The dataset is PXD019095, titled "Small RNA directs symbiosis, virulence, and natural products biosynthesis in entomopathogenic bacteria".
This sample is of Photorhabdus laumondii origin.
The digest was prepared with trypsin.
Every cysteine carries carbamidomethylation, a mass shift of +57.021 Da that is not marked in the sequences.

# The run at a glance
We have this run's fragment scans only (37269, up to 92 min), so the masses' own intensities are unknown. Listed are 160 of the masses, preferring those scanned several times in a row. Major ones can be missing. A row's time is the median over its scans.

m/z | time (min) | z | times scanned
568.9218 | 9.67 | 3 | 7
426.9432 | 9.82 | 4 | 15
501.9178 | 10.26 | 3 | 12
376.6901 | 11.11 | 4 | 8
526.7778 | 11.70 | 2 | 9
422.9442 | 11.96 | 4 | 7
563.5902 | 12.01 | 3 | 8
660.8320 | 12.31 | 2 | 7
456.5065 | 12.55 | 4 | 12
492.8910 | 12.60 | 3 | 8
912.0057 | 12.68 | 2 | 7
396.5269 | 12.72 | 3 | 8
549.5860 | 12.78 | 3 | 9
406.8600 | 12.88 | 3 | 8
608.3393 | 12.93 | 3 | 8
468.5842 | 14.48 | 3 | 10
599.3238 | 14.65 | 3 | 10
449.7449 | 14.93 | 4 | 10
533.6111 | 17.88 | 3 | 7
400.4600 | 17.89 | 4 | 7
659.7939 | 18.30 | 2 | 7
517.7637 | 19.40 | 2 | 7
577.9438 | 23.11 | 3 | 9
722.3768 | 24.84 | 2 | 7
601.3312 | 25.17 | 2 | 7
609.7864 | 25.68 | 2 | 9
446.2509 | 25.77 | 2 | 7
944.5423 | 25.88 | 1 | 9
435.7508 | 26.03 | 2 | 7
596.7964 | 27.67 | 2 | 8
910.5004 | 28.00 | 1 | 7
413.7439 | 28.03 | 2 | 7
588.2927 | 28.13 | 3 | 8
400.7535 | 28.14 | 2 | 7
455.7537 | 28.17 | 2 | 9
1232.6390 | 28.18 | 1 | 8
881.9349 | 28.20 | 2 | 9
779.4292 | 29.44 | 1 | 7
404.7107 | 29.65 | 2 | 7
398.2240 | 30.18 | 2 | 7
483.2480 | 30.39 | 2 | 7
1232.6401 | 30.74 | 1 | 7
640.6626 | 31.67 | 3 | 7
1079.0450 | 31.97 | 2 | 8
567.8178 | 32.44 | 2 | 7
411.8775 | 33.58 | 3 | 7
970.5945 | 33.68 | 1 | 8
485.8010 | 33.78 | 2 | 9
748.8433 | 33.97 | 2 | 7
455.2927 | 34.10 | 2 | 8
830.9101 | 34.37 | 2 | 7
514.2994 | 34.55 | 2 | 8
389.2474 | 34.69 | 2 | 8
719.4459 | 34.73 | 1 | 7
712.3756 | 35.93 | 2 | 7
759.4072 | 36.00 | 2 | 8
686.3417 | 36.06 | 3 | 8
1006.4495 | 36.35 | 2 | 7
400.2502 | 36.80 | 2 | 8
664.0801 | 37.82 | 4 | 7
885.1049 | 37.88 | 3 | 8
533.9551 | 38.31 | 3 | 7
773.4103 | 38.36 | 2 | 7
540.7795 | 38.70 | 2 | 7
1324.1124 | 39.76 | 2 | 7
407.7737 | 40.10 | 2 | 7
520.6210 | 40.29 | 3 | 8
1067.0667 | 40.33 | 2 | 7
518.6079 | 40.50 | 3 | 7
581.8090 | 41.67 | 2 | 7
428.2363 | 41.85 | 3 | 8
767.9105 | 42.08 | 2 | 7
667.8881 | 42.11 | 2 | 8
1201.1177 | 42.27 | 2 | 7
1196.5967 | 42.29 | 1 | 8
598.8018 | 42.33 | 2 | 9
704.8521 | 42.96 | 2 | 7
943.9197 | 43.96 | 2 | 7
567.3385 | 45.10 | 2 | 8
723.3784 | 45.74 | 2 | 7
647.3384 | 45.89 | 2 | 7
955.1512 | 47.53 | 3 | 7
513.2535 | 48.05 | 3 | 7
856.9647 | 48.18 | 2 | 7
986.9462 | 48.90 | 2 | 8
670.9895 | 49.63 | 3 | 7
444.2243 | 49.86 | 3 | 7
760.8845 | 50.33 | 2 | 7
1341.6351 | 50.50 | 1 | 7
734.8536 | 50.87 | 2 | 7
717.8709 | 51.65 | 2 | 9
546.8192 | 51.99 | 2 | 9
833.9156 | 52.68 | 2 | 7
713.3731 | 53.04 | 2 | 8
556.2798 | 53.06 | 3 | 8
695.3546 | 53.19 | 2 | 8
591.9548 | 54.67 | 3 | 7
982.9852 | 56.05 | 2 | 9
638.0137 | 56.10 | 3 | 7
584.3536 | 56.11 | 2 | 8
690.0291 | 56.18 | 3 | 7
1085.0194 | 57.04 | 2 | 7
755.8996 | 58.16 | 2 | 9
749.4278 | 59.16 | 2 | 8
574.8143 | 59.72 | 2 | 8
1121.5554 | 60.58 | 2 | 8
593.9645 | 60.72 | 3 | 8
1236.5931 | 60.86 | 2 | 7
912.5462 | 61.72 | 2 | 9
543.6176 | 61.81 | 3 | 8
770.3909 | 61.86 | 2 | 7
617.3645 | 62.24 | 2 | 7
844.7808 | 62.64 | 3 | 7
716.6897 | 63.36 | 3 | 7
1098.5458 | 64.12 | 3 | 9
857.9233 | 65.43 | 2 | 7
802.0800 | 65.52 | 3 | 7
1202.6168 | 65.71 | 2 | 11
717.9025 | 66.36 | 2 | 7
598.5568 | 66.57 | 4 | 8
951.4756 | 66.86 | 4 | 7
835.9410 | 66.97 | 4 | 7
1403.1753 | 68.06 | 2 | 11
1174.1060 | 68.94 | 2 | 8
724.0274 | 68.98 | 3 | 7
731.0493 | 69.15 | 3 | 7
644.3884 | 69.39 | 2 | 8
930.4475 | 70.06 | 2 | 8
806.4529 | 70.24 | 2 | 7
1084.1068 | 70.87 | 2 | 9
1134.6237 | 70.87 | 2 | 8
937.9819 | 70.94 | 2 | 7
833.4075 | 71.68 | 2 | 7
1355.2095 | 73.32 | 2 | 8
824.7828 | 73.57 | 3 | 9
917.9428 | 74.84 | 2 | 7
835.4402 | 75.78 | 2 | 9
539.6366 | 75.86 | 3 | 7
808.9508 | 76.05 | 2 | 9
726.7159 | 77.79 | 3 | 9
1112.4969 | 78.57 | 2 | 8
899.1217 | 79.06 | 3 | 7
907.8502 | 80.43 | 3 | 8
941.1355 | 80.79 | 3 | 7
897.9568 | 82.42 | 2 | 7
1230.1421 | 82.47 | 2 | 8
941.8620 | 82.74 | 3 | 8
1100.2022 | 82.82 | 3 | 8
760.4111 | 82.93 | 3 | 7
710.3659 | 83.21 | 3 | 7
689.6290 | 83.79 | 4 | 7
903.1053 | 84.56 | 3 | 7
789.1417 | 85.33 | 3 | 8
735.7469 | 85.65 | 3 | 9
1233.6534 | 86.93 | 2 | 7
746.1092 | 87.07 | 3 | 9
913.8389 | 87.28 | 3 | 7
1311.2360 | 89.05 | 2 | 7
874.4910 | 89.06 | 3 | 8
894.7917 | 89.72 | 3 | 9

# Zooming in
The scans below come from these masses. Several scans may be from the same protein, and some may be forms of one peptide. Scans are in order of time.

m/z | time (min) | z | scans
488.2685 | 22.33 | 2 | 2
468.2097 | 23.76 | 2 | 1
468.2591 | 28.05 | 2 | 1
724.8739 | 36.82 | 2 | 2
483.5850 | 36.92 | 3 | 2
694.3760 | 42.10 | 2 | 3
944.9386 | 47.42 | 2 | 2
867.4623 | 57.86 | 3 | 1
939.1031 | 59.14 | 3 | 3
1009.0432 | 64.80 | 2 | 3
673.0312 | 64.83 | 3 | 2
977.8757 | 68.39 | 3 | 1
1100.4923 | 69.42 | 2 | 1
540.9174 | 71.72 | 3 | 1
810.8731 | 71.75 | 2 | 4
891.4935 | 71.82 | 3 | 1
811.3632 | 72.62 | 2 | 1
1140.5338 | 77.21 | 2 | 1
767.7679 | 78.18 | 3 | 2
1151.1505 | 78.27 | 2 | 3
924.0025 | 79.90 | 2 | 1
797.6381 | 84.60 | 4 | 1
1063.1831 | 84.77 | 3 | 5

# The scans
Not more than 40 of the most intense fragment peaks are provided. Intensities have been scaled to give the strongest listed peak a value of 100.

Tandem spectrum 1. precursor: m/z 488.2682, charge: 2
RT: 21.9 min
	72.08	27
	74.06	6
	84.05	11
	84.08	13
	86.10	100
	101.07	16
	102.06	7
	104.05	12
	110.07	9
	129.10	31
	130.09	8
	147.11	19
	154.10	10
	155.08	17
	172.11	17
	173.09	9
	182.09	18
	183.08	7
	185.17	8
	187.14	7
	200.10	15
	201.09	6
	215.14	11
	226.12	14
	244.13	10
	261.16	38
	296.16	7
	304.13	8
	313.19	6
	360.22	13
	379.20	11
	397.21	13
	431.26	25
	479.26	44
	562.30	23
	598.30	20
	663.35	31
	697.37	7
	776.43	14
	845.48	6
Matched peaks: 147.11 -> y1; 261.16 -> y2; 360.22 -> y3; 431.26 -> y4; 562.30 -> y5; 663.35 -> y6; 776.43 -> y7; 200.10 -> b2; 313.19 -> b3; 129.10 -> y1-H2O; 130.09 -> y1-NH3; 244.13 -> y2-NH3; 182.09 -> b2-H2O; 183.08 -> b2-NH3; 296.16 -> b3-NH3; 397.21 -> b4-NH3; 598.30 -> b6-H2O; 697.37 -> b7-H2O; 101.07 -> a1; 172.11 -> a2; 479.26 -> parent-H2O++; 187.14 -> internal-LT-CO; 215.14 -> internal-LT; 304.13 -> internal-TMA; 72.08 -> imm V; 74.06 -> imm T; 84.05 -> imm Q-NH3; 84.08 -> imm K-NH3; 86.10 -> imm L/I; 104.05 -> imm M
Possible identities:
* QALTMAVNK, probability 0.99

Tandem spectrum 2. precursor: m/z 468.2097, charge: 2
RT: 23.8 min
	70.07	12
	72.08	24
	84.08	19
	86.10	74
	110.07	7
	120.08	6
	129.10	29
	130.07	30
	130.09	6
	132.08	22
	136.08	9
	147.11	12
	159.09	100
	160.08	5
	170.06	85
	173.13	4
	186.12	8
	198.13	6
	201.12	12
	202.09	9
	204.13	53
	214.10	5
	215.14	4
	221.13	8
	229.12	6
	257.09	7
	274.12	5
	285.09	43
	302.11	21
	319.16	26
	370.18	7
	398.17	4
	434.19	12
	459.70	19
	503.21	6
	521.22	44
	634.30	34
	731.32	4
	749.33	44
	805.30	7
Matched peaks: 147.11 -> y1; 204.13 -> y2; 319.16 -> y3; 434.19 -> y4; 521.22 -> y5; 634.30 -> y6; 749.33 -> y7; 302.11 -> b2; 129.10 -> y1-H2O; 130.09 -> y1-NH3; 186.12 -> y2-H2O; 503.21 -> y5-H2O; 731.32 -> y7-H2O; 274.12 -> a2; 459.70 -> parent-NH3++; 173.13 -> internal-IS-CO; 201.12 -> internal-IS; 229.12 -> internal-DI; 84.08 -> imm K-NH3; 86.10 -> imm L/I; 159.09 -> imm W
Possible identities:
* WDISDDGK, probability 0.99

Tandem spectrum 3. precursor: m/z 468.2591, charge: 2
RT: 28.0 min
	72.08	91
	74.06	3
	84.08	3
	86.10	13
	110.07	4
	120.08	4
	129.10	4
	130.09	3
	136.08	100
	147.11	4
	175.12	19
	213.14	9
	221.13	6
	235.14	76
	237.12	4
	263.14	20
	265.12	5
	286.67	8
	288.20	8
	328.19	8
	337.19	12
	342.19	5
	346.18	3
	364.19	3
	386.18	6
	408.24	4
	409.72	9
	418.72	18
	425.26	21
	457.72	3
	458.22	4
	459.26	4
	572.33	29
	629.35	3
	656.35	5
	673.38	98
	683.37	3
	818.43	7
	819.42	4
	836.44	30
Matched peaks: 175.12 -> y1; 288.20 -> y2; 425.26 -> y3; 572.33 -> y4; 286.67 -> y4++; 673.38 -> y5; 337.19 -> y5++; 836.44 -> y6; 418.72 -> y6++; 263.14 -> b2; 364.19 -> b3; 408.24 -> y3-NH3; 656.35 -> y5-NH3; 328.19 -> y5-H2O++; 818.43 -> y6-H2O; 819.42 -> y6-NH3; 409.72 -> y6-H2O++; 346.18 -> b3-H2O; 235.14 -> a2; 459.26 -> parent-H2O++; 237.12 -> internal-YT-CO; 265.12 -> internal-YT; 386.18 -> internal-TFH; 72.08 -> imm V; 74.06 -> imm T; 86.10 -> imm L/I; 110.07 -> imm H; 120.08 -> imm F; 136.08 -> imm Y
Possible identities:
* VYTFHLR, probability 0.99

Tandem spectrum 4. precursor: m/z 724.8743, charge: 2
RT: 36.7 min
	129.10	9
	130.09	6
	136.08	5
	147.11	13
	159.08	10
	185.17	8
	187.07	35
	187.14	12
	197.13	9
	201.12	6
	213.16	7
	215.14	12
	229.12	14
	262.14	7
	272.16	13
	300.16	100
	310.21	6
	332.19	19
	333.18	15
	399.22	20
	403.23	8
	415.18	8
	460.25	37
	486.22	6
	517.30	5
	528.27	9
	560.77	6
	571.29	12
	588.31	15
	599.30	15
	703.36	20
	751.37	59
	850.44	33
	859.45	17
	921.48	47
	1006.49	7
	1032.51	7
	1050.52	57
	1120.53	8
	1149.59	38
Matched peaks: 147.11 -> y1; 332.19 -> y3; 403.23 -> y4; 460.25 -> y5; 588.31 -> y6; 751.37 -> y7; 850.44 -> y8; 921.48 -> y9; 1050.52 -> y10; 1149.59 -> y11; 187.07 -> b2; 300.16 -> b3; 399.22 -> b4; 528.27 -> b5; 599.30 -> b6; 129.10 -> y1-H2O; 130.09 -> y1-NH3; 571.29 -> y6-NH3; 1032.51 -> y10-H2O; 159.08 -> a2; 272.16 -> a3; 185.17 -> internal-IV-CO; 201.12 -> internal-VE-CO; 213.16 -> internal-IV; 229.12 -> internal-VE; 136.08 -> imm Y
Possible identities:
* DAIVEAVYQGAGQK, probability 0.99

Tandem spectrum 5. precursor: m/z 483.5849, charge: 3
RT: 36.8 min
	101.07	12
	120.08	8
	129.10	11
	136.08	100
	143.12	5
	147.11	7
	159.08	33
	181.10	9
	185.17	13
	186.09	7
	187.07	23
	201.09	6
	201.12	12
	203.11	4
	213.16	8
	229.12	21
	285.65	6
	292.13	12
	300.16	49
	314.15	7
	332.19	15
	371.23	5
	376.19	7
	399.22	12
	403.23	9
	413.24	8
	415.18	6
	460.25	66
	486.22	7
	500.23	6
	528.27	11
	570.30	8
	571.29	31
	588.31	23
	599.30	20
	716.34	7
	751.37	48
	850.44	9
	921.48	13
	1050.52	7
The same neutral mass as scan 4, in a different charge state and at about the same time. The peaks in common include scan 4's y3, y4, y5, y6, y7, y8, y9 and y10.
Matched peaks: 147.11 -> y1; 332.19 -> y3; 403.23 -> y4; 460.25 -> y5; 588.31 -> y6; 751.37 -> y7; 376.19 -> y7++; 850.44 -> y8; 921.48 -> y9; 1050.52 -> y10; 187.07 -> b2; 300.16 -> b3; 399.22 -> b4; 528.27 -> b5; 599.30 -> b6; 129.10 -> y1-H2O; 571.29 -> y6-NH3; 159.08 -> a2; 371.23 -> a4; 185.17 -> internal-IV-CO; 186.09 -> internal-QG; 201.09 -> internal-EA; 201.12 -> internal-VE-CO; 213.16 -> internal-IV; 229.12 -> internal-VE; 292.13 -> internal-YQ; 314.15 -> internal-QGAG; 413.24 -> internal-AIVE; 101.07 -> imm Q; 136.08 -> imm Y
Possible identities:
* DAIVEAVYQGAGQK, probability 0.99

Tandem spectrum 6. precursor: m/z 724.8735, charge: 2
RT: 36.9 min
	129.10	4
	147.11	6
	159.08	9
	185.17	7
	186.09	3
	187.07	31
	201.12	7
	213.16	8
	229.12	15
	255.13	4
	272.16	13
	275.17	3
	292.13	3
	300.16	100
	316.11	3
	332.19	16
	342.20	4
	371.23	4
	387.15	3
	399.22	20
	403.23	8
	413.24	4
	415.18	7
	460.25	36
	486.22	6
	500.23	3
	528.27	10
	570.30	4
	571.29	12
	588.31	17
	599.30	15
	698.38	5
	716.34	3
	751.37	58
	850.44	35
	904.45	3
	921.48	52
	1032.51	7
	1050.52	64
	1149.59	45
Same neutral mass as scan 5, in a different charge state and at about the same time. Shared peaks include that scan's y3, y4, y5, y6, y7, y8, y9 and y10.
Matched peaks: 147.11 -> y1; 275.17 -> y2; 332.19 -> y3; 403.23 -> y4; 460.25 -> y5; 588.31 -> y6; 751.37 -> y7; 850.44 -> y8; 921.48 -> y9; 1050.52 -> y10; 1149.59 -> y11; 187.07 -> b2; 300.16 -> b3; 399.22 -> b4; 528.27 -> b5; 599.30 -> b6; 698.38 -> b7; 129.10 -> y1-H2O; 904.45 -> y9-NH3; 1032.51 -> y10-H2O; 159.08 -> a2; 272.16 -> a3; 371.23 -> a4; 185.17 -> internal-IV-CO; 186.09 -> internal-QG; 201.12 -> internal-VE-CO; 213.16 -> internal-IV; 229.12 -> internal-VE; 292.13 -> internal-YQ; 342.20 -> internal-IVE; 413.24 -> internal-AIVE
Possible identities:
* DAIVEAVYQGAGQK, probability 0.99

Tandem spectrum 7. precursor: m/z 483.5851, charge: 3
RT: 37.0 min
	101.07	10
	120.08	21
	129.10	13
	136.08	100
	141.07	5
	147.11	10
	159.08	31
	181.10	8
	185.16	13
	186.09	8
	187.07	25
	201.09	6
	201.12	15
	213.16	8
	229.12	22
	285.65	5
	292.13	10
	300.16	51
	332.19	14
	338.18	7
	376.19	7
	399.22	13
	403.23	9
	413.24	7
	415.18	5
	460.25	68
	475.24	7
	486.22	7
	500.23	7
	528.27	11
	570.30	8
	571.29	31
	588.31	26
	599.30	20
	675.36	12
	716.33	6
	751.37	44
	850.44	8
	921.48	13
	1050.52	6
Same neutral mass as scan 4, in a different charge state and at about the same time. Shared peaks include scan 4's y3, y4, y5, y6, y7, y8, y9 and y10.
Matched peaks: 147.11 -> y1; 332.19 -> y3; 403.23 -> y4; 460.25 -> y5; 588.31 -> y6; 751.37 -> y7; 376.19 -> y7++; 850.44 -> y8; 921.48 -> y9; 1050.52 -> y10; 187.07 -> b2; 300.16 -> b3; 399.22 -> b4; 528.27 -> b5; 599.30 -> b6; 129.10 -> y1-H2O; 571.29 -> y6-NH3; 159.08 -> a2; 185.16 -> internal-IV-CO; 186.09 -> internal-QG; 201.09 -> internal-EA; 201.12 -> internal-VE-CO; 213.16 -> internal-IV; 229.12 -> internal-VE; 292.13 -> internal-YQ; 413.24 -> internal-AIVE; 101.07 -> imm Q; 136.08 -> imm Y
Possible identities:
* DAIVEAVYQGAGQK, probability 0.99

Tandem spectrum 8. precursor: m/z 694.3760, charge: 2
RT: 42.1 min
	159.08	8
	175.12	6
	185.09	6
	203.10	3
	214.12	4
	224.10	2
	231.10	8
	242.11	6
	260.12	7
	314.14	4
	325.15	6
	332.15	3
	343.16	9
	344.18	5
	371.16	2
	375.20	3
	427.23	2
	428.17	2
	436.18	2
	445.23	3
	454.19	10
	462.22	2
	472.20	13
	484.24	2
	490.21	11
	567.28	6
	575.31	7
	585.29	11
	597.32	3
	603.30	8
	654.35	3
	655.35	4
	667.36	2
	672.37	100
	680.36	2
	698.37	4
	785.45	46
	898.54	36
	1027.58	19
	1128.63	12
Matched peaks: 175.12 -> y1; 375.20 -> y3; 672.37 -> y6; 785.45 -> y7; 898.54 -> y8; 1027.58 -> y9; 1128.63 -> y10; 159.08 -> b2; 260.12 -> b3; 490.21 -> b5; 603.30 -> b6; 654.35 -> y6-H2O; 655.35 -> y6-NH3; 242.11 -> b3-H2O; 343.16 -> b4-H2O; 472.20 -> b5-H2O; 585.29 -> b6-H2O; 698.37 -> b7-H2O; 462.22 -> a5; 575.31 -> a6; 185.09 -> internal-PS; 203.10 -> internal-TT; 231.10 -> internal-TE; 314.14 -> internal-TTE-H2O; 332.15 -> internal-TTE; 344.18 -> internal-TEI; 445.23 -> internal-TTEI
Possible identities:
* TGTTEIIPSLAER, probability 0.99

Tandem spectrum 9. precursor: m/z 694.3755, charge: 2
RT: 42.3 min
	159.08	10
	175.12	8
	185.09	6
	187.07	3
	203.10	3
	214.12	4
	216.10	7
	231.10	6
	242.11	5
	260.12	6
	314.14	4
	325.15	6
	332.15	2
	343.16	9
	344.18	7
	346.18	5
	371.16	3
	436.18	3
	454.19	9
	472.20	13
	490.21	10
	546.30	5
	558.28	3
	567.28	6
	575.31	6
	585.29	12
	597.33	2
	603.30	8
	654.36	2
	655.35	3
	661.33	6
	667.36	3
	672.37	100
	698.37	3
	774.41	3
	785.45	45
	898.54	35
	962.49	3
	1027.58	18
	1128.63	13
The same precursor as scan 8 and at about the same time. Recurring here: that scan's b5, b6, y1, y6, y7, y8, y9 and y10.
Matched peaks: 175.12 -> y1; 672.37 -> y6; 785.45 -> y7; 898.54 -> y8; 1027.58 -> y9; 1128.63 -> y10; 159.08 -> b2; 260.12 -> b3; 490.21 -> b5; 603.30 -> b6; 654.36 -> y6-H2O; 655.35 -> y6-NH3; 242.11 -> b3-H2O; 343.16 -> b4-H2O; 472.20 -> b5-H2O; 585.29 -> b6-H2O; 698.37 -> b7-H2O; 575.31 -> a6; 185.09 -> internal-PS; 203.10 -> internal-TT; 231.10 -> internal-TE; 314.14 -> internal-TTE-H2O; 332.15 -> internal-TTE; 344.18 -> internal-TEI
Possible identities:
* TGTTEIIPSLAER, probability 0.99

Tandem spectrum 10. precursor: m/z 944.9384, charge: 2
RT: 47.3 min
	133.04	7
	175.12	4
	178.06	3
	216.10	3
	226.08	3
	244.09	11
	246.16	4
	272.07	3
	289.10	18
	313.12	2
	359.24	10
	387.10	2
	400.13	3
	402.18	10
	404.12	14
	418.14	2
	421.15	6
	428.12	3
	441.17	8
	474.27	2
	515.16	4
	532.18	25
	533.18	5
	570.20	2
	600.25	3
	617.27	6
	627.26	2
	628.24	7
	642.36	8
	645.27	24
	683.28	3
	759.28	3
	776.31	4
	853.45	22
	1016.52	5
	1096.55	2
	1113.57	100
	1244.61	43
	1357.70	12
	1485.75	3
Matched peaks: 175.12 -> y1; 246.16 -> y2; 359.24 -> y3; 474.27 -> y4; 642.36 -> y6; 853.45 -> y8; 1016.52 -> y9; 1113.57 -> y10; 1244.61 -> y11; 1357.70 -> y12; 1485.75 -> y13; 244.09 -> b2; 404.12 -> b3; 532.18 -> b4; 645.27 -> b5; 776.31 -> b6; 1096.55 -> y10-NH3; 226.08 -> b2-H2O; 387.10 -> b3-NH3; 515.16 -> b4-NH3; 627.26 -> b5-H2O; 628.24 -> b5-NH3; 759.28 -> b6-NH3; 216.10 -> a2; 617.27 -> a5; 289.10 -> internal-CQ; 400.13 -> internal-ECQ-H2O; 402.18 -> internal-CQI; 418.14 -> internal-ECQ; 133.04 -> imm C(cam); 533.18 -> b4 isotope
Possible identities:
* NECQIMPYPNPADIAR, probability 0.99

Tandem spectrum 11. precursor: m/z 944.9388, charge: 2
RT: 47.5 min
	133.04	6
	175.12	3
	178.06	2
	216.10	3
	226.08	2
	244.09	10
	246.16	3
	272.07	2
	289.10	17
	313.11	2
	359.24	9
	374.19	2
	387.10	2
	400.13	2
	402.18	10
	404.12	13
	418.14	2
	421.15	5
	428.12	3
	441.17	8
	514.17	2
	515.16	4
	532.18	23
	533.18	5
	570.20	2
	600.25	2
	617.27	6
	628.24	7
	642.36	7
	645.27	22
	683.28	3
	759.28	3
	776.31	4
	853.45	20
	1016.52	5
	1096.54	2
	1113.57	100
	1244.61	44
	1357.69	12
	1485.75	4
Same precursor as scan 10 and at about the same time. Recurring here: scan 10's y3, y6, y8, y9, y10, y11, y12 and y13.
Matched peaks: 175.12 -> y1; 246.16 -> y2; 359.24 -> y3; 642.36 -> y6; 853.45 -> y8; 1016.52 -> y9; 1113.57 -> y10; 1244.61 -> y11; 1357.69 -> y12; 1485.75 -> y13; 244.09 -> b2; 404.12 -> b3; 532.18 -> b4; 645.27 -> b5; 776.31 -> b6; 1096.54 -> y10-NH3; 226.08 -> b2-H2O; 387.10 -> b3-NH3; 514.17 -> b4-H2O; 515.16 -> b4-NH3; 628.24 -> b5-NH3; 759.28 -> b6-NH3; 216.10 -> a2; 617.27 -> a5; 289.10 -> internal-CQ; 400.13 -> internal-ECQ-H2O; 402.18 -> internal-CQI; 418.14 -> internal-ECQ; 133.04 -> imm C(cam); 533.18 -> b4 isotope
Possible identities:
* NECQIMPYPNPADIAR, probability 0.99

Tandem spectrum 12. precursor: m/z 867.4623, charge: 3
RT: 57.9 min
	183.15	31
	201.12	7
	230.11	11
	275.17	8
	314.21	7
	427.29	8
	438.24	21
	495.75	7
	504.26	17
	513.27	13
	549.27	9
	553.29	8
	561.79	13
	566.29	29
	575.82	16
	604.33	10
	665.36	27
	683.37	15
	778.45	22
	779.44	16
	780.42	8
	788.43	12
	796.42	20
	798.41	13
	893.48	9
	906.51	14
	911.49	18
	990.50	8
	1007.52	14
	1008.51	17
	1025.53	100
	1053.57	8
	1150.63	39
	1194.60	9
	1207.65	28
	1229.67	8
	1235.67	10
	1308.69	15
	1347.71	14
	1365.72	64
Matched peaks: 275.17 -> y2; 438.24 -> y3; 566.29 -> y4; 665.36 -> y5; 778.45 -> y6; 906.51 -> y7; 1053.57 -> y8; 1150.63 -> y9; 575.82 -> y9++; 1207.65 -> y10; 604.33 -> y10++; 1308.69 -> y11; 1365.72 -> y12; 788.43 -> y14++; 230.11 -> b3; 683.37 -> b7; 798.41 -> b8; 911.49 -> b9; 1025.53 -> b10; 513.27 -> b10++; 561.79 -> b11++; 1235.67 -> b12; 549.27 -> y4-NH3; 1347.71 -> y12-H2O; 893.48 -> b9-H2O; 1007.52 -> b10-H2O; 1008.51 -> b10-NH3; 504.26 -> b10-H2O++
Possible identities:
* AGTPEKVDLNPIGTGPFQLVQYQK, probability 0.99

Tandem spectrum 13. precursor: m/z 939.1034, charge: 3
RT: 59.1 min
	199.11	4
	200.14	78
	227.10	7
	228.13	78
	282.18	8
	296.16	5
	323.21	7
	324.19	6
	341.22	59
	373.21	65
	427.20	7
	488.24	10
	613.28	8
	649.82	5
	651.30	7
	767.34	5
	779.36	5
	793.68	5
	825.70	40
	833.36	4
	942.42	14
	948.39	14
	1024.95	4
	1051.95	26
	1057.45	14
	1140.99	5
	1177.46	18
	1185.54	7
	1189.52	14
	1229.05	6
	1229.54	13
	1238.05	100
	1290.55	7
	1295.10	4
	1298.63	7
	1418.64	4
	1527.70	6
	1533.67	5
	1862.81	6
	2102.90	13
Matched peaks: 373.21 -> y3; 488.24 -> y4; 651.30 -> y5; 779.36 -> y6; 942.42 -> y7; 1057.45 -> y8; 1185.54 -> y9; 1298.63 -> y10; 649.82 -> y10++; 1527.70 -> y12; 1862.81 -> y15; 1024.95 -> y16++; 1140.99 -> y18++; 1189.52 -> y19++; 1238.05 -> y20++; 825.70 -> y20+++; 228.13 -> b2; 341.22 -> b3; 1229.54 -> y20-NH3++; 323.21 -> b3-H2O; 324.19 -> b3-NH3; 200.14 -> a2; 199.11 -> internal-PT; 227.10 -> internal-PE; 296.16 -> internal-PPT; 427.20 -> internal-PPTM; 613.28 -> internal-PPTMW
Possible identities:
* NLIPPTMWGYDNDLKDYQYDPEK, probability 0.99

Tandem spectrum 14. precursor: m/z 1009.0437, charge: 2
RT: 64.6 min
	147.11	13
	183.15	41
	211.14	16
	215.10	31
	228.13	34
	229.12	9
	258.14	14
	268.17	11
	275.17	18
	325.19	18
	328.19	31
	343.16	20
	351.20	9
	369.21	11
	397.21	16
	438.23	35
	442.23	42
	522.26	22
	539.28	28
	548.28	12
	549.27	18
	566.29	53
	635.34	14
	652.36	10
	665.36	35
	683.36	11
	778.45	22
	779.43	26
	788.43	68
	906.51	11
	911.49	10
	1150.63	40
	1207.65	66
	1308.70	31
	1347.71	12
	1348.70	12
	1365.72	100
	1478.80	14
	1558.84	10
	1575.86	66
Against scan 12, the neutral mass is about 583.29 Da lighter. Recurring here: that scan's y5, y6, y7, y9, y10, y11, y12 and y14++. Shifted by that mass: that scan's b9 to 328.19 (b3 here), b10 to 442.23 (b4 here), b12 to 652.36 (b6 here).
Matched peaks: 147.11 -> y1; 275.17 -> y2; 438.23 -> y3; 566.29 -> y4; 665.36 -> y5; 778.45 -> y6; 906.51 -> y7; 1150.63 -> y9; 1207.65 -> y10; 1308.70 -> y11; 1365.72 -> y12; 683.36 -> y12++; 1478.80 -> y13; 1575.86 -> y14; 788.43 -> y14++; 215.10 -> b2; 328.19 -> b3; 442.23 -> b4; 539.28 -> b5; 652.36 -> b6; 258.14 -> y2-NH3; 548.28 -> y4-H2O; 549.27 -> y4-NH3; 1347.71 -> y12-H2O; 1348.70 -> y12-NH3; 1558.84 -> y14-NH3; 779.43 -> y14-H2O++; 522.26 -> b5-NH3; 635.34 -> b6-NH3; 183.15 -> internal-PI-CO; 211.14 -> internal-PI; 228.13 -> internal-LN; 229.12 -> internal-DL; 268.17 -> internal-PIG; 325.19 -> internal-LNP; 343.16 -> internal-DLN; 369.21 -> internal-PIGT
Possible identities:
* VDLNPIGTGPFQLVQYQK, probability 0.99

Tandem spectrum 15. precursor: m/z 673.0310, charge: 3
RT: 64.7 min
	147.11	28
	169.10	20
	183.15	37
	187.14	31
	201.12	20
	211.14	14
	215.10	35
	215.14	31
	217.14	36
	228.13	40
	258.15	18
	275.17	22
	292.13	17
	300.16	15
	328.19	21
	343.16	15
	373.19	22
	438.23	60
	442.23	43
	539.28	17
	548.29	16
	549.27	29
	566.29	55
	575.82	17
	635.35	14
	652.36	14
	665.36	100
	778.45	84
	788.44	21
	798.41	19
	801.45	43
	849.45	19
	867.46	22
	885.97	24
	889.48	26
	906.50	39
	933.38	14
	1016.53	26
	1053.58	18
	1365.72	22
Same neutral mass as scan 14, at another charge and at about the same time. Shared peaks include scan 14's y2, y3, y4, y5, y6, y7, y12 and y14++.
Matched peaks: 147.11 -> y1; 275.17 -> y2; 438.23 -> y3; 566.29 -> y4; 665.36 -> y5; 778.45 -> y6; 906.50 -> y7; 1053.58 -> y8; 575.82 -> y9++; 1365.72 -> y12; 788.44 -> y14++; 215.10 -> b2; 328.19 -> b3; 442.23 -> b4; 539.28 -> b5; 652.36 -> b6; 867.46 -> b9; 258.15 -> y2-NH3; 548.29 -> y4-H2O; 549.27 -> y4-NH3; 889.48 -> y7-NH3; 635.35 -> b6-NH3; 849.45 -> b9-H2O; 183.15 -> internal-PI-CO; 211.14 -> internal-PI; 228.13 -> internal-LN; 292.13 -> internal-QY; 343.16 -> internal-DLN; 373.19 -> internal-PFQ
Possible identities:
* VDLNPIGTGPFQLVQYQK, probability 0.99

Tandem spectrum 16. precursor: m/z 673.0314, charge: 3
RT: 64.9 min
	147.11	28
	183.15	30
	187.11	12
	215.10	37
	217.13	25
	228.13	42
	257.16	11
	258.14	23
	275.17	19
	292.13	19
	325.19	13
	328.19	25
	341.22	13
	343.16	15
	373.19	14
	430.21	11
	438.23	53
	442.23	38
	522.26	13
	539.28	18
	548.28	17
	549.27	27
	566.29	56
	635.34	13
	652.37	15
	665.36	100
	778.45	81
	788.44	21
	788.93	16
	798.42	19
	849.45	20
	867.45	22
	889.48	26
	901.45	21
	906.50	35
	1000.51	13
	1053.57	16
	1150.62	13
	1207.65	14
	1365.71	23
The same neutral mass as scan 14, at another charge and at about the same time. The peaks in common include that scan's y4, y5, y6, y7, y9, y10, y12 and y14++.
Matched peaks: 147.11 -> y1; 275.17 -> y2; 438.23 -> y3; 566.29 -> y4; 665.36 -> y5; 778.45 -> y6; 906.50 -> y7; 1053.57 -> y8; 1150.62 -> y9; 1207.65 -> y10; 1365.71 -> y12; 788.44 -> y14++; 215.10 -> b2; 328.19 -> b3; 442.23 -> b4; 539.28 -> b5; 652.37 -> b6; 867.45 -> b9; 257.16 -> y2-H2O; 258.14 -> y2-NH3; 548.28 -> y4-H2O; 549.27 -> y4-NH3; 889.48 -> y7-NH3; 522.26 -> b5-NH3; 635.34 -> b6-NH3; 849.45 -> b9-H2O; 187.11 -> a2; 228.13 -> internal-LN; 292.13 -> internal-QY; 325.19 -> internal-LNP; 341.22 -> internal-QLV; 343.16 -> internal-DLN; 373.19 -> internal-PFQ; 430.21 -> internal-GPFQ; 788.93 -> y14++ isotope
Possible identities:
* VDLNPIGTGPFQLVQYQK, probability 0.99

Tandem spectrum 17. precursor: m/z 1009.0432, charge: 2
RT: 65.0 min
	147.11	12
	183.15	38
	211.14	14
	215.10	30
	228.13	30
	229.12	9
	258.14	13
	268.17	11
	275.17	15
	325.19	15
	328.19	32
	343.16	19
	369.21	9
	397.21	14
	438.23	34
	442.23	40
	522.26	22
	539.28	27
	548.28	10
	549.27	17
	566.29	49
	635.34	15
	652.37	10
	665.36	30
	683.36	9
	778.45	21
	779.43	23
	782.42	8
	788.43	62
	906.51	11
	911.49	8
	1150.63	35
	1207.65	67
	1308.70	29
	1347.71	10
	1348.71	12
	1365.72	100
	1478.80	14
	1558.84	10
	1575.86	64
The same neutral mass as scan 16, in a different charge state and at about the same time. The peaks in common include scan 16's y4, y5, y6, y7, y9, y10, y12 and y14++.
Matched peaks: 147.11 -> y1; 275.17 -> y2; 438.23 -> y3; 566.29 -> y4; 665.36 -> y5; 778.45 -> y6; 906.51 -> y7; 1150.63 -> y9; 1207.65 -> y10; 1308.70 -> y11; 1365.72 -> y12; 683.36 -> y12++; 1478.80 -> y13; 1575.86 -> y14; 788.43 -> y14++; 215.10 -> b2; 328.19 -> b3; 442.23 -> b4; 539.28 -> b5; 652.37 -> b6; 258.14 -> y2-NH3; 548.28 -> y4-H2O; 549.27 -> y4-NH3; 1347.71 -> y12-H2O; 1558.84 -> y14-NH3; 779.43 -> y14-H2O++; 522.26 -> b5-NH3; 635.34 -> b6-NH3; 183.15 -> internal-PI-CO; 211.14 -> internal-PI; 228.13 -> internal-LN; 229.12 -> internal-DL; 268.17 -> internal-PIG; 325.19 -> internal-LNP; 343.16 -> internal-DLN; 369.21 -> internal-PIGT; 1348.71 -> y12-H2O isotope
Possible identities:
* VDLNPIGTGPFQLVQYQK, probability 0.99

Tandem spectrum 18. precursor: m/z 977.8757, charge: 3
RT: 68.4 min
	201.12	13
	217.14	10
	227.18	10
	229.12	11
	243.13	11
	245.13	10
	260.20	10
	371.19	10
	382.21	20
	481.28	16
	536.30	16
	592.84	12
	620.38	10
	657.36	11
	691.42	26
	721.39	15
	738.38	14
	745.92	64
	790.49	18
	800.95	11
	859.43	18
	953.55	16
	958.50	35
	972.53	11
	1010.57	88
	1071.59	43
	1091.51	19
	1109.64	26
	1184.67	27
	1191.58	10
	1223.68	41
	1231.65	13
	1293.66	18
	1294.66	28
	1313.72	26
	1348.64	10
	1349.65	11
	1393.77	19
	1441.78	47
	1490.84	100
Matched peaks: 260.20 -> y2; 620.38 -> y5; 691.42 -> y6; 790.49 -> y7; 953.55 -> y8; 1010.57 -> y9; 1109.64 -> y10; 1223.68 -> y11; 1490.84 -> y14; 745.92 -> y14++; 859.43 -> b7; 958.50 -> b8; 1071.59 -> b9; 536.30 -> b9++; 1184.67 -> b10; 592.84 -> b10++; 1313.72 -> b11; 657.36 -> b11++; 1441.78 -> b12; 721.39 -> b12++; 201.12 -> internal-DI-CO; 227.18 -> internal-LL; 229.12 -> internal-DI; 243.13 -> internal-LE; 371.19 -> internal-LEQ; 382.21 -> internal-PGLN; 481.28 -> internal-PGLNV
Possible identities:
* MKQDKDIVLLEQPGLNVGYVAFNVIK, probability 0.99

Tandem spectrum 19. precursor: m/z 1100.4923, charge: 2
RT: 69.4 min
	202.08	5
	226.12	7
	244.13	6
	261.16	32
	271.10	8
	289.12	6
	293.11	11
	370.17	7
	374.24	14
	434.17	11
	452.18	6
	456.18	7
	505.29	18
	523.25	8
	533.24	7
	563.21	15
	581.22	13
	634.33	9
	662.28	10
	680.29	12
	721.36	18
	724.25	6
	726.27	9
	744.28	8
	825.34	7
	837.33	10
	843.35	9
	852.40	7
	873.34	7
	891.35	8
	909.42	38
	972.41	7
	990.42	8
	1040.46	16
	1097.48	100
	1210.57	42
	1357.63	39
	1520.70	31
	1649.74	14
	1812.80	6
Matched peaks: 261.16 -> y2; 374.24 -> y3; 505.29 -> y4; 634.33 -> y5; 721.36 -> y6; 852.40 -> y7; 909.42 -> y8; 1040.46 -> y9; 1097.48 -> y10; 1210.57 -> y11; 1357.63 -> y12; 1520.70 -> y13; 1649.74 -> y14; 1812.80 -> y15; 244.13 -> b3; 680.29 -> b7; 843.35 -> b8; 990.42 -> b9; 226.12 -> b3-H2O; 370.17 -> b5-H2O; 533.24 -> b6-H2O; 662.28 -> b7-H2O; 972.41 -> b9-H2O; 202.08 -> internal-SGG; 289.12 -> internal-SGGS; 293.11 -> internal-YE; 456.18 -> internal-YEY
Possible identities:
* VSGGSYEYFIGMGMSEMINK, probability 0.99

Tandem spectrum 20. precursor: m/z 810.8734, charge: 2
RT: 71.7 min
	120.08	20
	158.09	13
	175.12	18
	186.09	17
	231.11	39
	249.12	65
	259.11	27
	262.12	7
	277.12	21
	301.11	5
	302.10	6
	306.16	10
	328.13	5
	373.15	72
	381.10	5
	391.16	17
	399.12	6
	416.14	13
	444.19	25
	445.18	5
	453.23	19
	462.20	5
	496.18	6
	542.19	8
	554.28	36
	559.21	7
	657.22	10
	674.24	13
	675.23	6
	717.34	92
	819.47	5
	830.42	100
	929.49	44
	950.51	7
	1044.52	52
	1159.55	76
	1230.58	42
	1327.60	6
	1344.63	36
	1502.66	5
Matched peaks: 175.12 -> y1; 306.16 -> y2; 453.23 -> y3; 554.28 -> y4; 717.34 -> y5; 830.42 -> y6; 929.49 -> y7; 1044.52 -> y8; 1159.55 -> y9; 1230.58 -> y10; 1344.63 -> y11; 277.12 -> b2; 391.16 -> b3; 462.20 -> b4; 158.09 -> y1-NH3; 1327.60 -> y11-NH3; 259.11 -> b2-H2O; 373.15 -> b3-H2O; 444.19 -> b4-H2O; 559.21 -> b5-H2O; 674.24 -> b6-H2O; 249.12 -> a2; 186.09 -> internal-NA; 262.12 -> internal-FN; 301.11 -> internal-NAD; 302.10 -> internal-ADD; 416.14 -> internal-NADD; 120.08 -> imm F; 445.18 -> b4-H2O isotope; 675.23 -> b6-H2O isotope
Possible identities:
* EFNADDVIYTFMR, probability 0.99

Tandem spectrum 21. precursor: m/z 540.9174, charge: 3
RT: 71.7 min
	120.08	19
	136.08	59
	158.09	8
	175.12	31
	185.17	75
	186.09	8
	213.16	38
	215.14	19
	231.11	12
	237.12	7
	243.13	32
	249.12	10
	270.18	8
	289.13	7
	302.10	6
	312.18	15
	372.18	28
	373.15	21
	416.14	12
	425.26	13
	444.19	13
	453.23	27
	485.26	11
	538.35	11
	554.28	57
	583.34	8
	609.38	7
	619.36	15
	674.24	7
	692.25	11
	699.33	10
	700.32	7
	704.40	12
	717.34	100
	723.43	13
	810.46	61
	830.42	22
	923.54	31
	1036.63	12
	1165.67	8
The same neutral mass as scan 20, at another charge and at about the same time. Recurring here: that scan's y1, y3, y4, y5 and y6.
Matched peaks: 175.12 -> y1; 453.23 -> y3; 554.28 -> y4; 717.34 -> y5; 830.42 -> y6; 692.25 -> b6; 158.09 -> y1-NH3; 289.13 -> y2-NH3; 699.33 -> y5-H2O; 373.15 -> b3-H2O; 444.19 -> b4-H2O; 674.24 -> b6-H2O; 249.12 -> a2; 186.09 -> internal-NA; 302.10 -> internal-ADD; 416.14 -> internal-NADD; 120.08 -> imm F; 136.08 -> imm Y; 700.32 -> y5-H2O isotope
Possible identities:
* EFNADDVIYTFMR, probability 0.99
Probable co-eluting peptide: IVLEELISNALIHR/3 at m/z 540.65, with 213.16 -> b2; 312.18 -> y2; 425.26 -> y3; 538.35 -> y4; 609.38 -> y5; 723.43 -> y6; 810.46 -> y7; 923.54 -> y8; 1036.63 -> y9; 1165.67 -> y10

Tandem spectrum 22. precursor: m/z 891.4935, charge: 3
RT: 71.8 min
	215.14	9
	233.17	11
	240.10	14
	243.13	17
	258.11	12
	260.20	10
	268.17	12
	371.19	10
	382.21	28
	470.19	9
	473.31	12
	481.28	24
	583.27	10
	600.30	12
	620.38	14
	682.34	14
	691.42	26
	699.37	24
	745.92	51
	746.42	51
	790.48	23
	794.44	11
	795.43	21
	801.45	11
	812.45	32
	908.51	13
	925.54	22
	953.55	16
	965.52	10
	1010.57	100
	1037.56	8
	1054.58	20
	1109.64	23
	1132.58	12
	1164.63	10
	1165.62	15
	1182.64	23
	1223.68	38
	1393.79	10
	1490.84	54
Relative to scan 18, the neutral mass is about 259.15 Da lighter. The peaks in common include that scan's y6, y7, y8, y9, y10, y11, y14 and y14++. Shifted by that mass: that scan's b7 to 600.30 (b5 here), b8 to 699.37 (b6 here), b9 to 812.45 (b7 here), b10 to 925.54 (b8 here), b11 to 1054.58 (b9 here).
Matched peaks: 260.20 -> y2; 473.31 -> y4; 620.38 -> y5; 691.42 -> y6; 790.48 -> y7; 953.55 -> y8; 1010.57 -> y9; 1109.64 -> y10; 1223.68 -> y11; 1393.79 -> y13; 1490.84 -> y14; 745.92 -> y14++; 600.30 -> b5; 699.37 -> b6; 812.45 -> b7; 925.54 -> b8; 1054.58 -> b9; 1182.64 -> b10; 801.45 -> y15-NH3++; 470.19 -> b4-NH3; 682.34 -> b6-NH3; 794.44 -> b7-H2O; 795.43 -> b7-NH3; 908.51 -> b8-NH3; 1037.56 -> b9-NH3; 1164.63 -> b10-H2O; 1165.62 -> b10-NH3; 215.14 -> internal-LE-CO; 240.10 -> internal-EQ-H2O; 243.13 -> internal-LE; 258.11 -> internal-EQ; 268.17 -> internal-PGL; 371.19 -> internal-LEQ; 382.21 -> internal-PGLN; 481.28 -> internal-PGLNV; 746.42 -> y14++ isotope
Possible identities:
* QDKDIVLLEQPGLNVGYVAFNVIK, probability 0.99

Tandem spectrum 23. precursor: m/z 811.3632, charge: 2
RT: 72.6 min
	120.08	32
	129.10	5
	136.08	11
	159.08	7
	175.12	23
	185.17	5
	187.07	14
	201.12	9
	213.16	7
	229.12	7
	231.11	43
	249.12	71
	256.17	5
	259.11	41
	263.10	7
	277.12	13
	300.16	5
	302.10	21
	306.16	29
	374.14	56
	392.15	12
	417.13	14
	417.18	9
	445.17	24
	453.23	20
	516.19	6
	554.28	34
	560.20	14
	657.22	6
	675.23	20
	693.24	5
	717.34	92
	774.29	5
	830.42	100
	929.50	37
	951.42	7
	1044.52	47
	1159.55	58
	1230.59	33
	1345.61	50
Relative to scan 20, the neutral mass is about 0.98 Da heavier. Shared peaks include that scan's y3, y4, y5, y6, y7, y8, y9 and y10. Moved by the same mass: that scan's b3 to 392.15, y11 to 1345.61.
Matched peaks: 175.12 -> y1; 306.16 -> y2; 453.23 -> y3; 554.28 -> y4; 717.34 -> y5; 830.42 -> y6; 929.50 -> y7; 1044.52 -> y8; 1159.55 -> y9; 1230.59 -> y10; 1345.61 -> y11; 277.12 -> b2; 392.15 -> b3; 693.24 -> b6; 259.11 -> b2-H2O; 374.14 -> b3-H2O; 445.17 -> b4-H2O; 560.20 -> b5-H2O; 675.23 -> b6-H2O; 774.29 -> b7-H2O; 249.12 -> a2; 159.08 -> internal-N(+0.98)A-CO; 185.17 -> internal-VI-CO; 187.07 -> internal-N(+0.98)A; 213.16 -> internal-VI; 263.10 -> internal-FN(+0.98); 302.10 -> internal-N(+0.98)AD; 417.13 -> internal-N(+0.98)ADD; 120.08 -> imm F; 136.08 -> imm Y
Possible identities:
* EFN(+0.98)ADDVIYTFMR, probability 0.99

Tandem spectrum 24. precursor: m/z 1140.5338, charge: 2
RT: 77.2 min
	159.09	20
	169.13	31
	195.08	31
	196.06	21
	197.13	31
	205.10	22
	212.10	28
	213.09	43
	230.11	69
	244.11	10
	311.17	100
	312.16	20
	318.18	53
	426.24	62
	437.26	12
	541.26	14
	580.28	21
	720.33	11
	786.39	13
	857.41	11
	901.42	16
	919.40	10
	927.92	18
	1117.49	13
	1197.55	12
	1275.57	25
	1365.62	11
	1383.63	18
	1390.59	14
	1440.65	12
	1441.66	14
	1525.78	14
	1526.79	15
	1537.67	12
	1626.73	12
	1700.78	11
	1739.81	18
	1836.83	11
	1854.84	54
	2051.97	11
Matched peaks: none
Possible identities: no peptide assigned

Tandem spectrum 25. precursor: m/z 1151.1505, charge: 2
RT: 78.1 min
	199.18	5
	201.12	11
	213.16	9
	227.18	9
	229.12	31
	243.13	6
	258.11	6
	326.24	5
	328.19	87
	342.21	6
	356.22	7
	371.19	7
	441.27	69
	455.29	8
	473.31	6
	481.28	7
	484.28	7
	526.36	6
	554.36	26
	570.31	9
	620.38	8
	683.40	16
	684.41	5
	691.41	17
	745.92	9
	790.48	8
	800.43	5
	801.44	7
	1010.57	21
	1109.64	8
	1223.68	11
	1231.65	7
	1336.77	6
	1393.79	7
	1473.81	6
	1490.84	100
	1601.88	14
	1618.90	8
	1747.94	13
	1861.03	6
Relative to scan 22, this peptide measures about 371.17 Da lighter. Shared peaks include scan 22's y6, y7, y9, y10, y11, y13, y14 and y14++. Shifted by that mass: scan 22's b6 to 328.19 (b3 here), b7 to 441.27 (b4 here), b8 to 554.36 (b5 here), b9 to 683.40 (b6 here).
Matched peaks: 473.31 -> y4; 620.38 -> y5; 691.41 -> y6; 790.48 -> y7; 1010.57 -> y9; 1109.64 -> y10; 1223.68 -> y11; 1336.77 -> y12; 1393.79 -> y13; 1490.84 -> y14; 745.92 -> y14++; 1618.90 -> y15; 1747.94 -> y16; 1861.03 -> y17; 229.12 -> b2; 328.19 -> b3; 441.27 -> b4; 554.36 -> b5; 683.40 -> b6; 1473.81 -> y14-NH3; 1601.88 -> y15-NH3; 801.44 -> y15-NH3++; 201.12 -> a2; 526.36 -> a5; 199.18 -> internal-LL-CO; 213.16 -> internal-IV; 227.18 -> internal-LL; 243.13 -> internal-LE; 258.11 -> internal-EQ; 326.24 -> internal-IVL; 356.22 -> internal-LLE; 371.19 -> internal-LEQ; 455.29 -> internal-VLLE; 481.28 -> internal-PGLNV; 484.28 -> internal-LLEQ; 684.41 -> b6 isotope
Possible identities:
* DIVLLEQPGLNVGYVAFNVIK, probability 0.99

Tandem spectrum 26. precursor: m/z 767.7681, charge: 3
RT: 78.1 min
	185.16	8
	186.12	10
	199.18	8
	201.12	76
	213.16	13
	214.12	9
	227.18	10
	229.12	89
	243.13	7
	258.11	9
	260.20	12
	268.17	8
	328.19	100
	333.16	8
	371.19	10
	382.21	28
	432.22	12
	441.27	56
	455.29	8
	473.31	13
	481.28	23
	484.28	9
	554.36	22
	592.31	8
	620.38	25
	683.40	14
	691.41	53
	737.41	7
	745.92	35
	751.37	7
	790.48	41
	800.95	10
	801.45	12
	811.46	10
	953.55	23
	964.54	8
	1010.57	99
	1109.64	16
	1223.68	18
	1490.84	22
The same neutral mass as scan 25, in a different charge state and at about the same time. The peaks in common include that scan's y5, y6, y7, y9, y10, y11, y14 and y14++.
Matched peaks: 260.20 -> y2; 473.31 -> y4; 620.38 -> y5; 691.41 -> y6; 790.48 -> y7; 953.55 -> y8; 1010.57 -> y9; 1109.64 -> y10; 1223.68 -> y11; 1490.84 -> y14; 745.92 -> y14++; 229.12 -> b2; 328.19 -> b3; 441.27 -> b4; 554.36 -> b5; 683.40 -> b6; 811.46 -> b7; 737.41 -> y14-NH3++; 801.45 -> y15-NH3++; 201.12 -> a2; 185.16 -> internal-IV-CO; 186.12 -> internal-NV-CO; 199.18 -> internal-LL-CO; 213.16 -> internal-IV; 214.12 -> internal-NV; 227.18 -> internal-LL; 243.13 -> internal-LE; 258.11 -> internal-EQ; 268.17 -> internal-PGL; 333.16 -> internal-AFN; 371.19 -> internal-LEQ; 382.21 -> internal-PGLN; 432.22 -> internal-VAFN; 455.29 -> internal-VLLE; 481.28 -> internal-PGLNV; 484.28 -> internal-LLEQ
Possible identities:
* DIVLLEQPGLNVGYVAFNVIK, probability 0.99

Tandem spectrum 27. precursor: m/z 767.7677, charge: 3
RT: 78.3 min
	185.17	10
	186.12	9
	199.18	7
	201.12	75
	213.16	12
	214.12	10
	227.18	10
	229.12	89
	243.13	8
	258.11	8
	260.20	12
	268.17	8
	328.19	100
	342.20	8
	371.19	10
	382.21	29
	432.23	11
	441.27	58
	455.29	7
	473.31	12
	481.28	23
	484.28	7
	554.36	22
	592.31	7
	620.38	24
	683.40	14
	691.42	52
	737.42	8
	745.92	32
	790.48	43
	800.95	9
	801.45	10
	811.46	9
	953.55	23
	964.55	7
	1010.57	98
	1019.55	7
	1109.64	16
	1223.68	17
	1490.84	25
The same precursor as scan 26 and at about the same time. Recurring here: scan 26's y6, y7, y8, y9, y10, y11, y14 and y14++.
Matched peaks: 260.20 -> y2; 473.31 -> y4; 620.38 -> y5; 691.42 -> y6; 790.48 -> y7; 953.55 -> y8; 1010.57 -> y9; 1109.64 -> y10; 1223.68 -> y11; 1490.84 -> y14; 745.92 -> y14++; 229.12 -> b2; 328.19 -> b3; 441.27 -> b4; 554.36 -> b5; 683.40 -> b6; 811.46 -> b7; 737.42 -> y14-NH3++; 801.45 -> y15-NH3++; 201.12 -> a2; 185.17 -> internal-IV-CO; 186.12 -> internal-NV-CO; 199.18 -> internal-LL-CO; 213.16 -> internal-IV; 214.12 -> internal-NV; 227.18 -> internal-LL; 243.13 -> internal-LE; 258.11 -> internal-EQ; 268.17 -> internal-PGL; 371.19 -> internal-LEQ; 382.21 -> internal-PGLN; 432.23 -> internal-VAFN; 455.29 -> internal-VLLE; 481.28 -> internal-PGLNV; 484.28 -> internal-LLEQ
Possible identities:
* DIVLLEQPGLNVGYVAFNVIK, probability 0.99

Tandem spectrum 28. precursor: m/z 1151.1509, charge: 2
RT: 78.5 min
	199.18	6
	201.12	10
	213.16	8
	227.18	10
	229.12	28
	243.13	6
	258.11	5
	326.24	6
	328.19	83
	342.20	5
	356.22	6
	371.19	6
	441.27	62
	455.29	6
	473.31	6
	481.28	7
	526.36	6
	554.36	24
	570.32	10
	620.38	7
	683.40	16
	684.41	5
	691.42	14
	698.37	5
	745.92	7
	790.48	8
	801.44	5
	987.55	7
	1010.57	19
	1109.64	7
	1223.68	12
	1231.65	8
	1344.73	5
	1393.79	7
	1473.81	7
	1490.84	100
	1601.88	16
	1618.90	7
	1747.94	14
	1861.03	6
The same precursor as scan 25 and at about the same time. Recurring here: that scan's y10, y11, y13, y14, y14++, y15, y16 and y17.
Matched peaks: 473.31 -> y4; 620.38 -> y5; 691.42 -> y6; 790.48 -> y7; 1010.57 -> y9; 1109.64 -> y10; 1223.68 -> y11; 1393.79 -> y13; 1490.84 -> y14; 745.92 -> y14++; 1618.90 -> y15; 1747.94 -> y16; 1861.03 -> y17; 987.55 -> y18++; 229.12 -> b2; 328.19 -> b3; 441.27 -> b4; 554.36 -> b5; 683.40 -> b6; 1473.81 -> y14-NH3; 1601.88 -> y15-NH3; 801.44 -> y15-NH3++; 201.12 -> a2; 526.36 -> a5; 199.18 -> internal-LL-CO; 213.16 -> internal-IV; 227.18 -> internal-LL; 243.13 -> internal-LE; 258.11 -> internal-EQ; 326.24 -> internal-IVL; 356.22 -> internal-LLE; 371.19 -> internal-LEQ; 455.29 -> internal-VLLE; 481.28 -> internal-PGLNV; 684.41 -> b6 isotope
Possible identities:
* DIVLLEQPGLNVGYVAFNVIK, probability 0.99

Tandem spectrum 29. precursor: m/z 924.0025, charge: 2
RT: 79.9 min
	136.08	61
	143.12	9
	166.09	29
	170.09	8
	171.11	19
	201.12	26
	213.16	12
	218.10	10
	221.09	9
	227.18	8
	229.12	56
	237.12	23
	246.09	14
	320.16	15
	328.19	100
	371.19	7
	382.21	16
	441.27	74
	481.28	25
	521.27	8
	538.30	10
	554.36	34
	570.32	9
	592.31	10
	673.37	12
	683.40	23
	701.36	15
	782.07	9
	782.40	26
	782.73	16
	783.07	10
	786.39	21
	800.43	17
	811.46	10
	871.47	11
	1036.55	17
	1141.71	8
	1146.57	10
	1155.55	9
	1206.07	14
Against scan 27, the neutral mass is about 454.29 Da lighter. Recurring here: scan 27's b2, b3, b4, b5, b6 and b7. Moved by the same mass: that scan's y5 to 166.09 (y1 here), y6 to 237.12 (y2 here), y14 to 1036.55 (y10 here).
Matched peaks: 166.09 -> y1; 237.12 -> y2; 1036.55 -> y10; 229.12 -> b2; 328.19 -> b3; 441.27 -> b4; 554.36 -> b5; 683.40 -> b6; 811.46 -> b7; 201.12 -> a2; 143.12 -> internal-GL-CO; 171.11 -> internal-GL; 213.16 -> internal-IV; 221.09 -> internal-GY; 227.18 -> internal-LL; 320.16 -> internal-VGY; 371.19 -> internal-LEQ; 382.21 -> internal-PGLN; 481.28 -> internal-PGLNV; 538.30 -> internal-PGLNVG; 136.08 -> imm Y
Possible identities:
* DIVLLEQPGLNVGYVAF, probability 0.99

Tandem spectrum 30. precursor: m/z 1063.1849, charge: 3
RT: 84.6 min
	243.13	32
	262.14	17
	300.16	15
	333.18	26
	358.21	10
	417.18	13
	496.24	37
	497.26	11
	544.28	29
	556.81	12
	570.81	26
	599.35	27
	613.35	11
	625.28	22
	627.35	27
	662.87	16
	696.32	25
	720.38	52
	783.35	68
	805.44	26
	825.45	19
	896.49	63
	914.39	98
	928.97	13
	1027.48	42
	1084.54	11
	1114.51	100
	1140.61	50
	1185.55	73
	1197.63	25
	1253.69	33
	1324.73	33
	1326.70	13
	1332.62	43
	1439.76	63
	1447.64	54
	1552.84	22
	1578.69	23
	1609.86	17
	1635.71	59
Matched peaks: 262.14 -> y2; 333.18 -> y3; 496.24 -> y4; 625.28 -> y5; 696.32 -> y6; 783.35 -> y7; 914.39 -> y8; 1027.48 -> y9; 1114.51 -> y10; 1185.55 -> y11; 1332.62 -> y12; 1447.64 -> y13; 1578.69 -> y14; 1635.71 -> y15; 243.13 -> b2; 599.35 -> b5; 825.45 -> b7; 896.49 -> b8; 1140.61 -> b10; 570.81 -> b10++; 1253.69 -> b11; 627.35 -> b11++; 1324.73 -> b12; 662.87 -> b12++; 1439.76 -> b13; 720.38 -> b13++; 1552.84 -> b14; 1609.86 -> b15; 805.44 -> b15++; 300.16 -> internal-LAD; 358.21 -> internal-PFL; 417.18 -> internal-DLGM; 544.28 -> internal-PFLAD
Possible identities:
* IELSRPEAPFLADLGMDFASIMSAEYADK, probability 0.99

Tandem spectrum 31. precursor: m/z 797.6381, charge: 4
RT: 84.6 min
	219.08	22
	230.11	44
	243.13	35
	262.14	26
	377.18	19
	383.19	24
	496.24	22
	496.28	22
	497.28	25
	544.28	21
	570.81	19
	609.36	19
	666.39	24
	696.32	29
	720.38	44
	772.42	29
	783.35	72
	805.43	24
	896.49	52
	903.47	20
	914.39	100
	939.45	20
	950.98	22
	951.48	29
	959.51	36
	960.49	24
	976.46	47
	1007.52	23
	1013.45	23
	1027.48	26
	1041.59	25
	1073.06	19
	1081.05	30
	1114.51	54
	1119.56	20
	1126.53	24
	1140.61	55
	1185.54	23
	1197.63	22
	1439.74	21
The same neutral mass as scan 30, in a different charge state and at about the same time. Recurring here: that scan's y2, y4, y6, y7, y8, y9, y10 and y11.
Matched peaks: 262.14 -> y2; 496.24 -> y4; 696.32 -> y6; 783.35 -> y7; 914.39 -> y8; 1027.48 -> y9; 1114.51 -> y10; 1185.54 -> y11; 243.13 -> b2; 896.49 -> b8; 497.28 -> b9++; 1140.61 -> b10; 570.81 -> b10++; 1439.74 -> b13; 720.38 -> b13++; 805.43 -> b15++; 1081.05 -> b20++; 219.08 -> internal-MS; 544.28 -> internal-PFLAD
Possible identities:
* IELSRPEAPFLADLGMDFASIMSAEYADK, probability 0.99

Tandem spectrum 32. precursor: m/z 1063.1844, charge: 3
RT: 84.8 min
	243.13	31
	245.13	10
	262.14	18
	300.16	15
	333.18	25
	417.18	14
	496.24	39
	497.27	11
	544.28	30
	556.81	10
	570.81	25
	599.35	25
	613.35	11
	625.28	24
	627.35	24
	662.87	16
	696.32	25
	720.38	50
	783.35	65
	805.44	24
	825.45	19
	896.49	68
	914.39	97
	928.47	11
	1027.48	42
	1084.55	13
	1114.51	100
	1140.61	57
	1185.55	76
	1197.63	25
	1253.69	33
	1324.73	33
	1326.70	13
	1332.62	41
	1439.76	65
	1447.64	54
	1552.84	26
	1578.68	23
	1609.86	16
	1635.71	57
The same precursor as scan 30 and at about the same time. The peaks in common include that scan's y8, y9, y10, y11, y12, y13, y14 and y15.
Matched peaks: 262.14 -> y2; 333.18 -> y3; 496.24 -> y4; 625.28 -> y5; 696.32 -> y6; 783.35 -> y7; 914.39 -> y8; 1027.48 -> y9; 1114.51 -> y10; 1185.55 -> y11; 1332.62 -> y12; 1447.64 -> y13; 1578.68 -> y14; 1635.71 -> y15; 243.13 -> b2; 599.35 -> b5; 825.45 -> b7; 896.49 -> b8; 497.27 -> b9++; 1140.61 -> b10; 570.81 -> b10++; 1253.69 -> b11; 627.35 -> b11++; 1324.73 -> b12; 662.87 -> b12++; 1439.76 -> b13; 720.38 -> b13++; 1552.84 -> b14; 1609.86 -> b15; 805.44 -> b15++; 928.47 -> b17++; 245.13 -> internal-PF; 300.16 -> internal-LAD; 417.18 -> internal-DLGM; 544.28 -> internal-PFLAD
Possible identities:
* IELSRPEAPFLADLGMDFASIMSAEYADK, probability 0.99

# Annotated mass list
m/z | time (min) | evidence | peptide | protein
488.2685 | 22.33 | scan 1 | QALTMAVNK | ABC transporter substrate-binding protein (A0A6L9JHH2)
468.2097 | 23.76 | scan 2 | WDISDDGK | ABC transporter substrate-binding protein (A0A6L9JHH2)
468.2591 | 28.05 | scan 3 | VYTFHLR | ABC transporter substrate-binding protein (A0A6L9JHH2)
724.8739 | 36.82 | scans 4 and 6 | DAIVEAVYQGAGQK | ABC transporter substrate-binding protein (A0A6L9JHH2)
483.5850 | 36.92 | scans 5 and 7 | DAIVEAVYQGAGQK | ABC transporter substrate-binding protein (A0A6L9JHH2)
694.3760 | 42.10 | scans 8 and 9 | TGTTEIIPSLAER | ABC transporter substrate-binding protein (A0A6L9JHH2)
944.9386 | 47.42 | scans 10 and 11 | NECQIMPYPNPADIAR | ABC transporter substrate-binding protein (A0A6L9JHH2)
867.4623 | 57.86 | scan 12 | AGTPEKVDLNPIGTGPFQLVQYQK | ABC transporter substrate-binding protein (A0A6L9JHH2)
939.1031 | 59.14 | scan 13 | NLIPPTMWGYDNDLKDYQYDPEK | ABC transporter substrate-binding protein (A0A6L9JHH2)
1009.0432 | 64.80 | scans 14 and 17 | VDLNPIGTGPFQLVQYQK | ABC transporter substrate-binding protein (A0A6L9JHH2)
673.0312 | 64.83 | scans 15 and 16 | VDLNPIGTGPFQLVQYQK | ABC transporter substrate-binding protein (A0A6L9JHH2)
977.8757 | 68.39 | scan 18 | MKQDKDIVLLEQPGLNVGYVAFNVIK | ABC transporter substrate-binding protein (A0A6L9JHH2)
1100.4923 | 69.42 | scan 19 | VSGGSYEYFIGMGMSEMINK | ABC transporter substrate-binding protein (A0A6L9JHH2)
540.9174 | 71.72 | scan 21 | EFNADDVIYTFMR | ABC transporter substrate-binding protein (A0A6L9JHH2)
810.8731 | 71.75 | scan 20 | EFNADDVIYTFMR | ABC transporter substrate-binding protein (A0A6L9JHH2)
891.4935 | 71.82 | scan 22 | QDKDIVLLEQPGLNVGYVAFNVIK | ABC transporter substrate-binding protein (A0A6L9JHH2)
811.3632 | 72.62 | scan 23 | EFN(+0.98)ADDVIYTFMR | ABC transporter substrate-binding protein (A0A6L9JHH2)
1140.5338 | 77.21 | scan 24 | unlabelled | -
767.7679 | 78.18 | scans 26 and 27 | DIVLLEQPGLNVGYVAFNVIK | ABC transporter substrate-binding protein (A0A6L9JHH2)
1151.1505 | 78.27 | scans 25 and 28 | DIVLLEQPGLNVGYVAFNVIK | ABC transporter substrate-binding protein (A0A6L9JHH2)
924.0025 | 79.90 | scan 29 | DIVLLEQPGLNVGYVAF | ABC transporter substrate-binding protein (A0A6L9JHH2)
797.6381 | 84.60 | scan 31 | IELSRPEAPFLADLGMDFASIMSAEYADK | ABC transporter substrate-binding protein (A0A6L9JHH2)
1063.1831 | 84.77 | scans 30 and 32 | IELSRPEAPFLADLGMDFASIMSAEYADK | ABC transporter substrate-binding protein (A0A6L9JHH2)

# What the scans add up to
- Scans 1, 2, 3, 4, 5, 6, 7, 8, 9, 10, 11, 12, 13, 14, 15, 16, 17, 18, 19, 20, 21, 22, 23, 25, 26, 27, 28, 29, 30, 31 and 32: 16 peptides of ABC transporter substrate-binding protein (GPY51_08030, A0A6L9JHH2). These scans cover residues 69-96, 112-124, 135-154, 165-193, 197-220, 260-301, 311-333 and 336-358 of its 535 residues.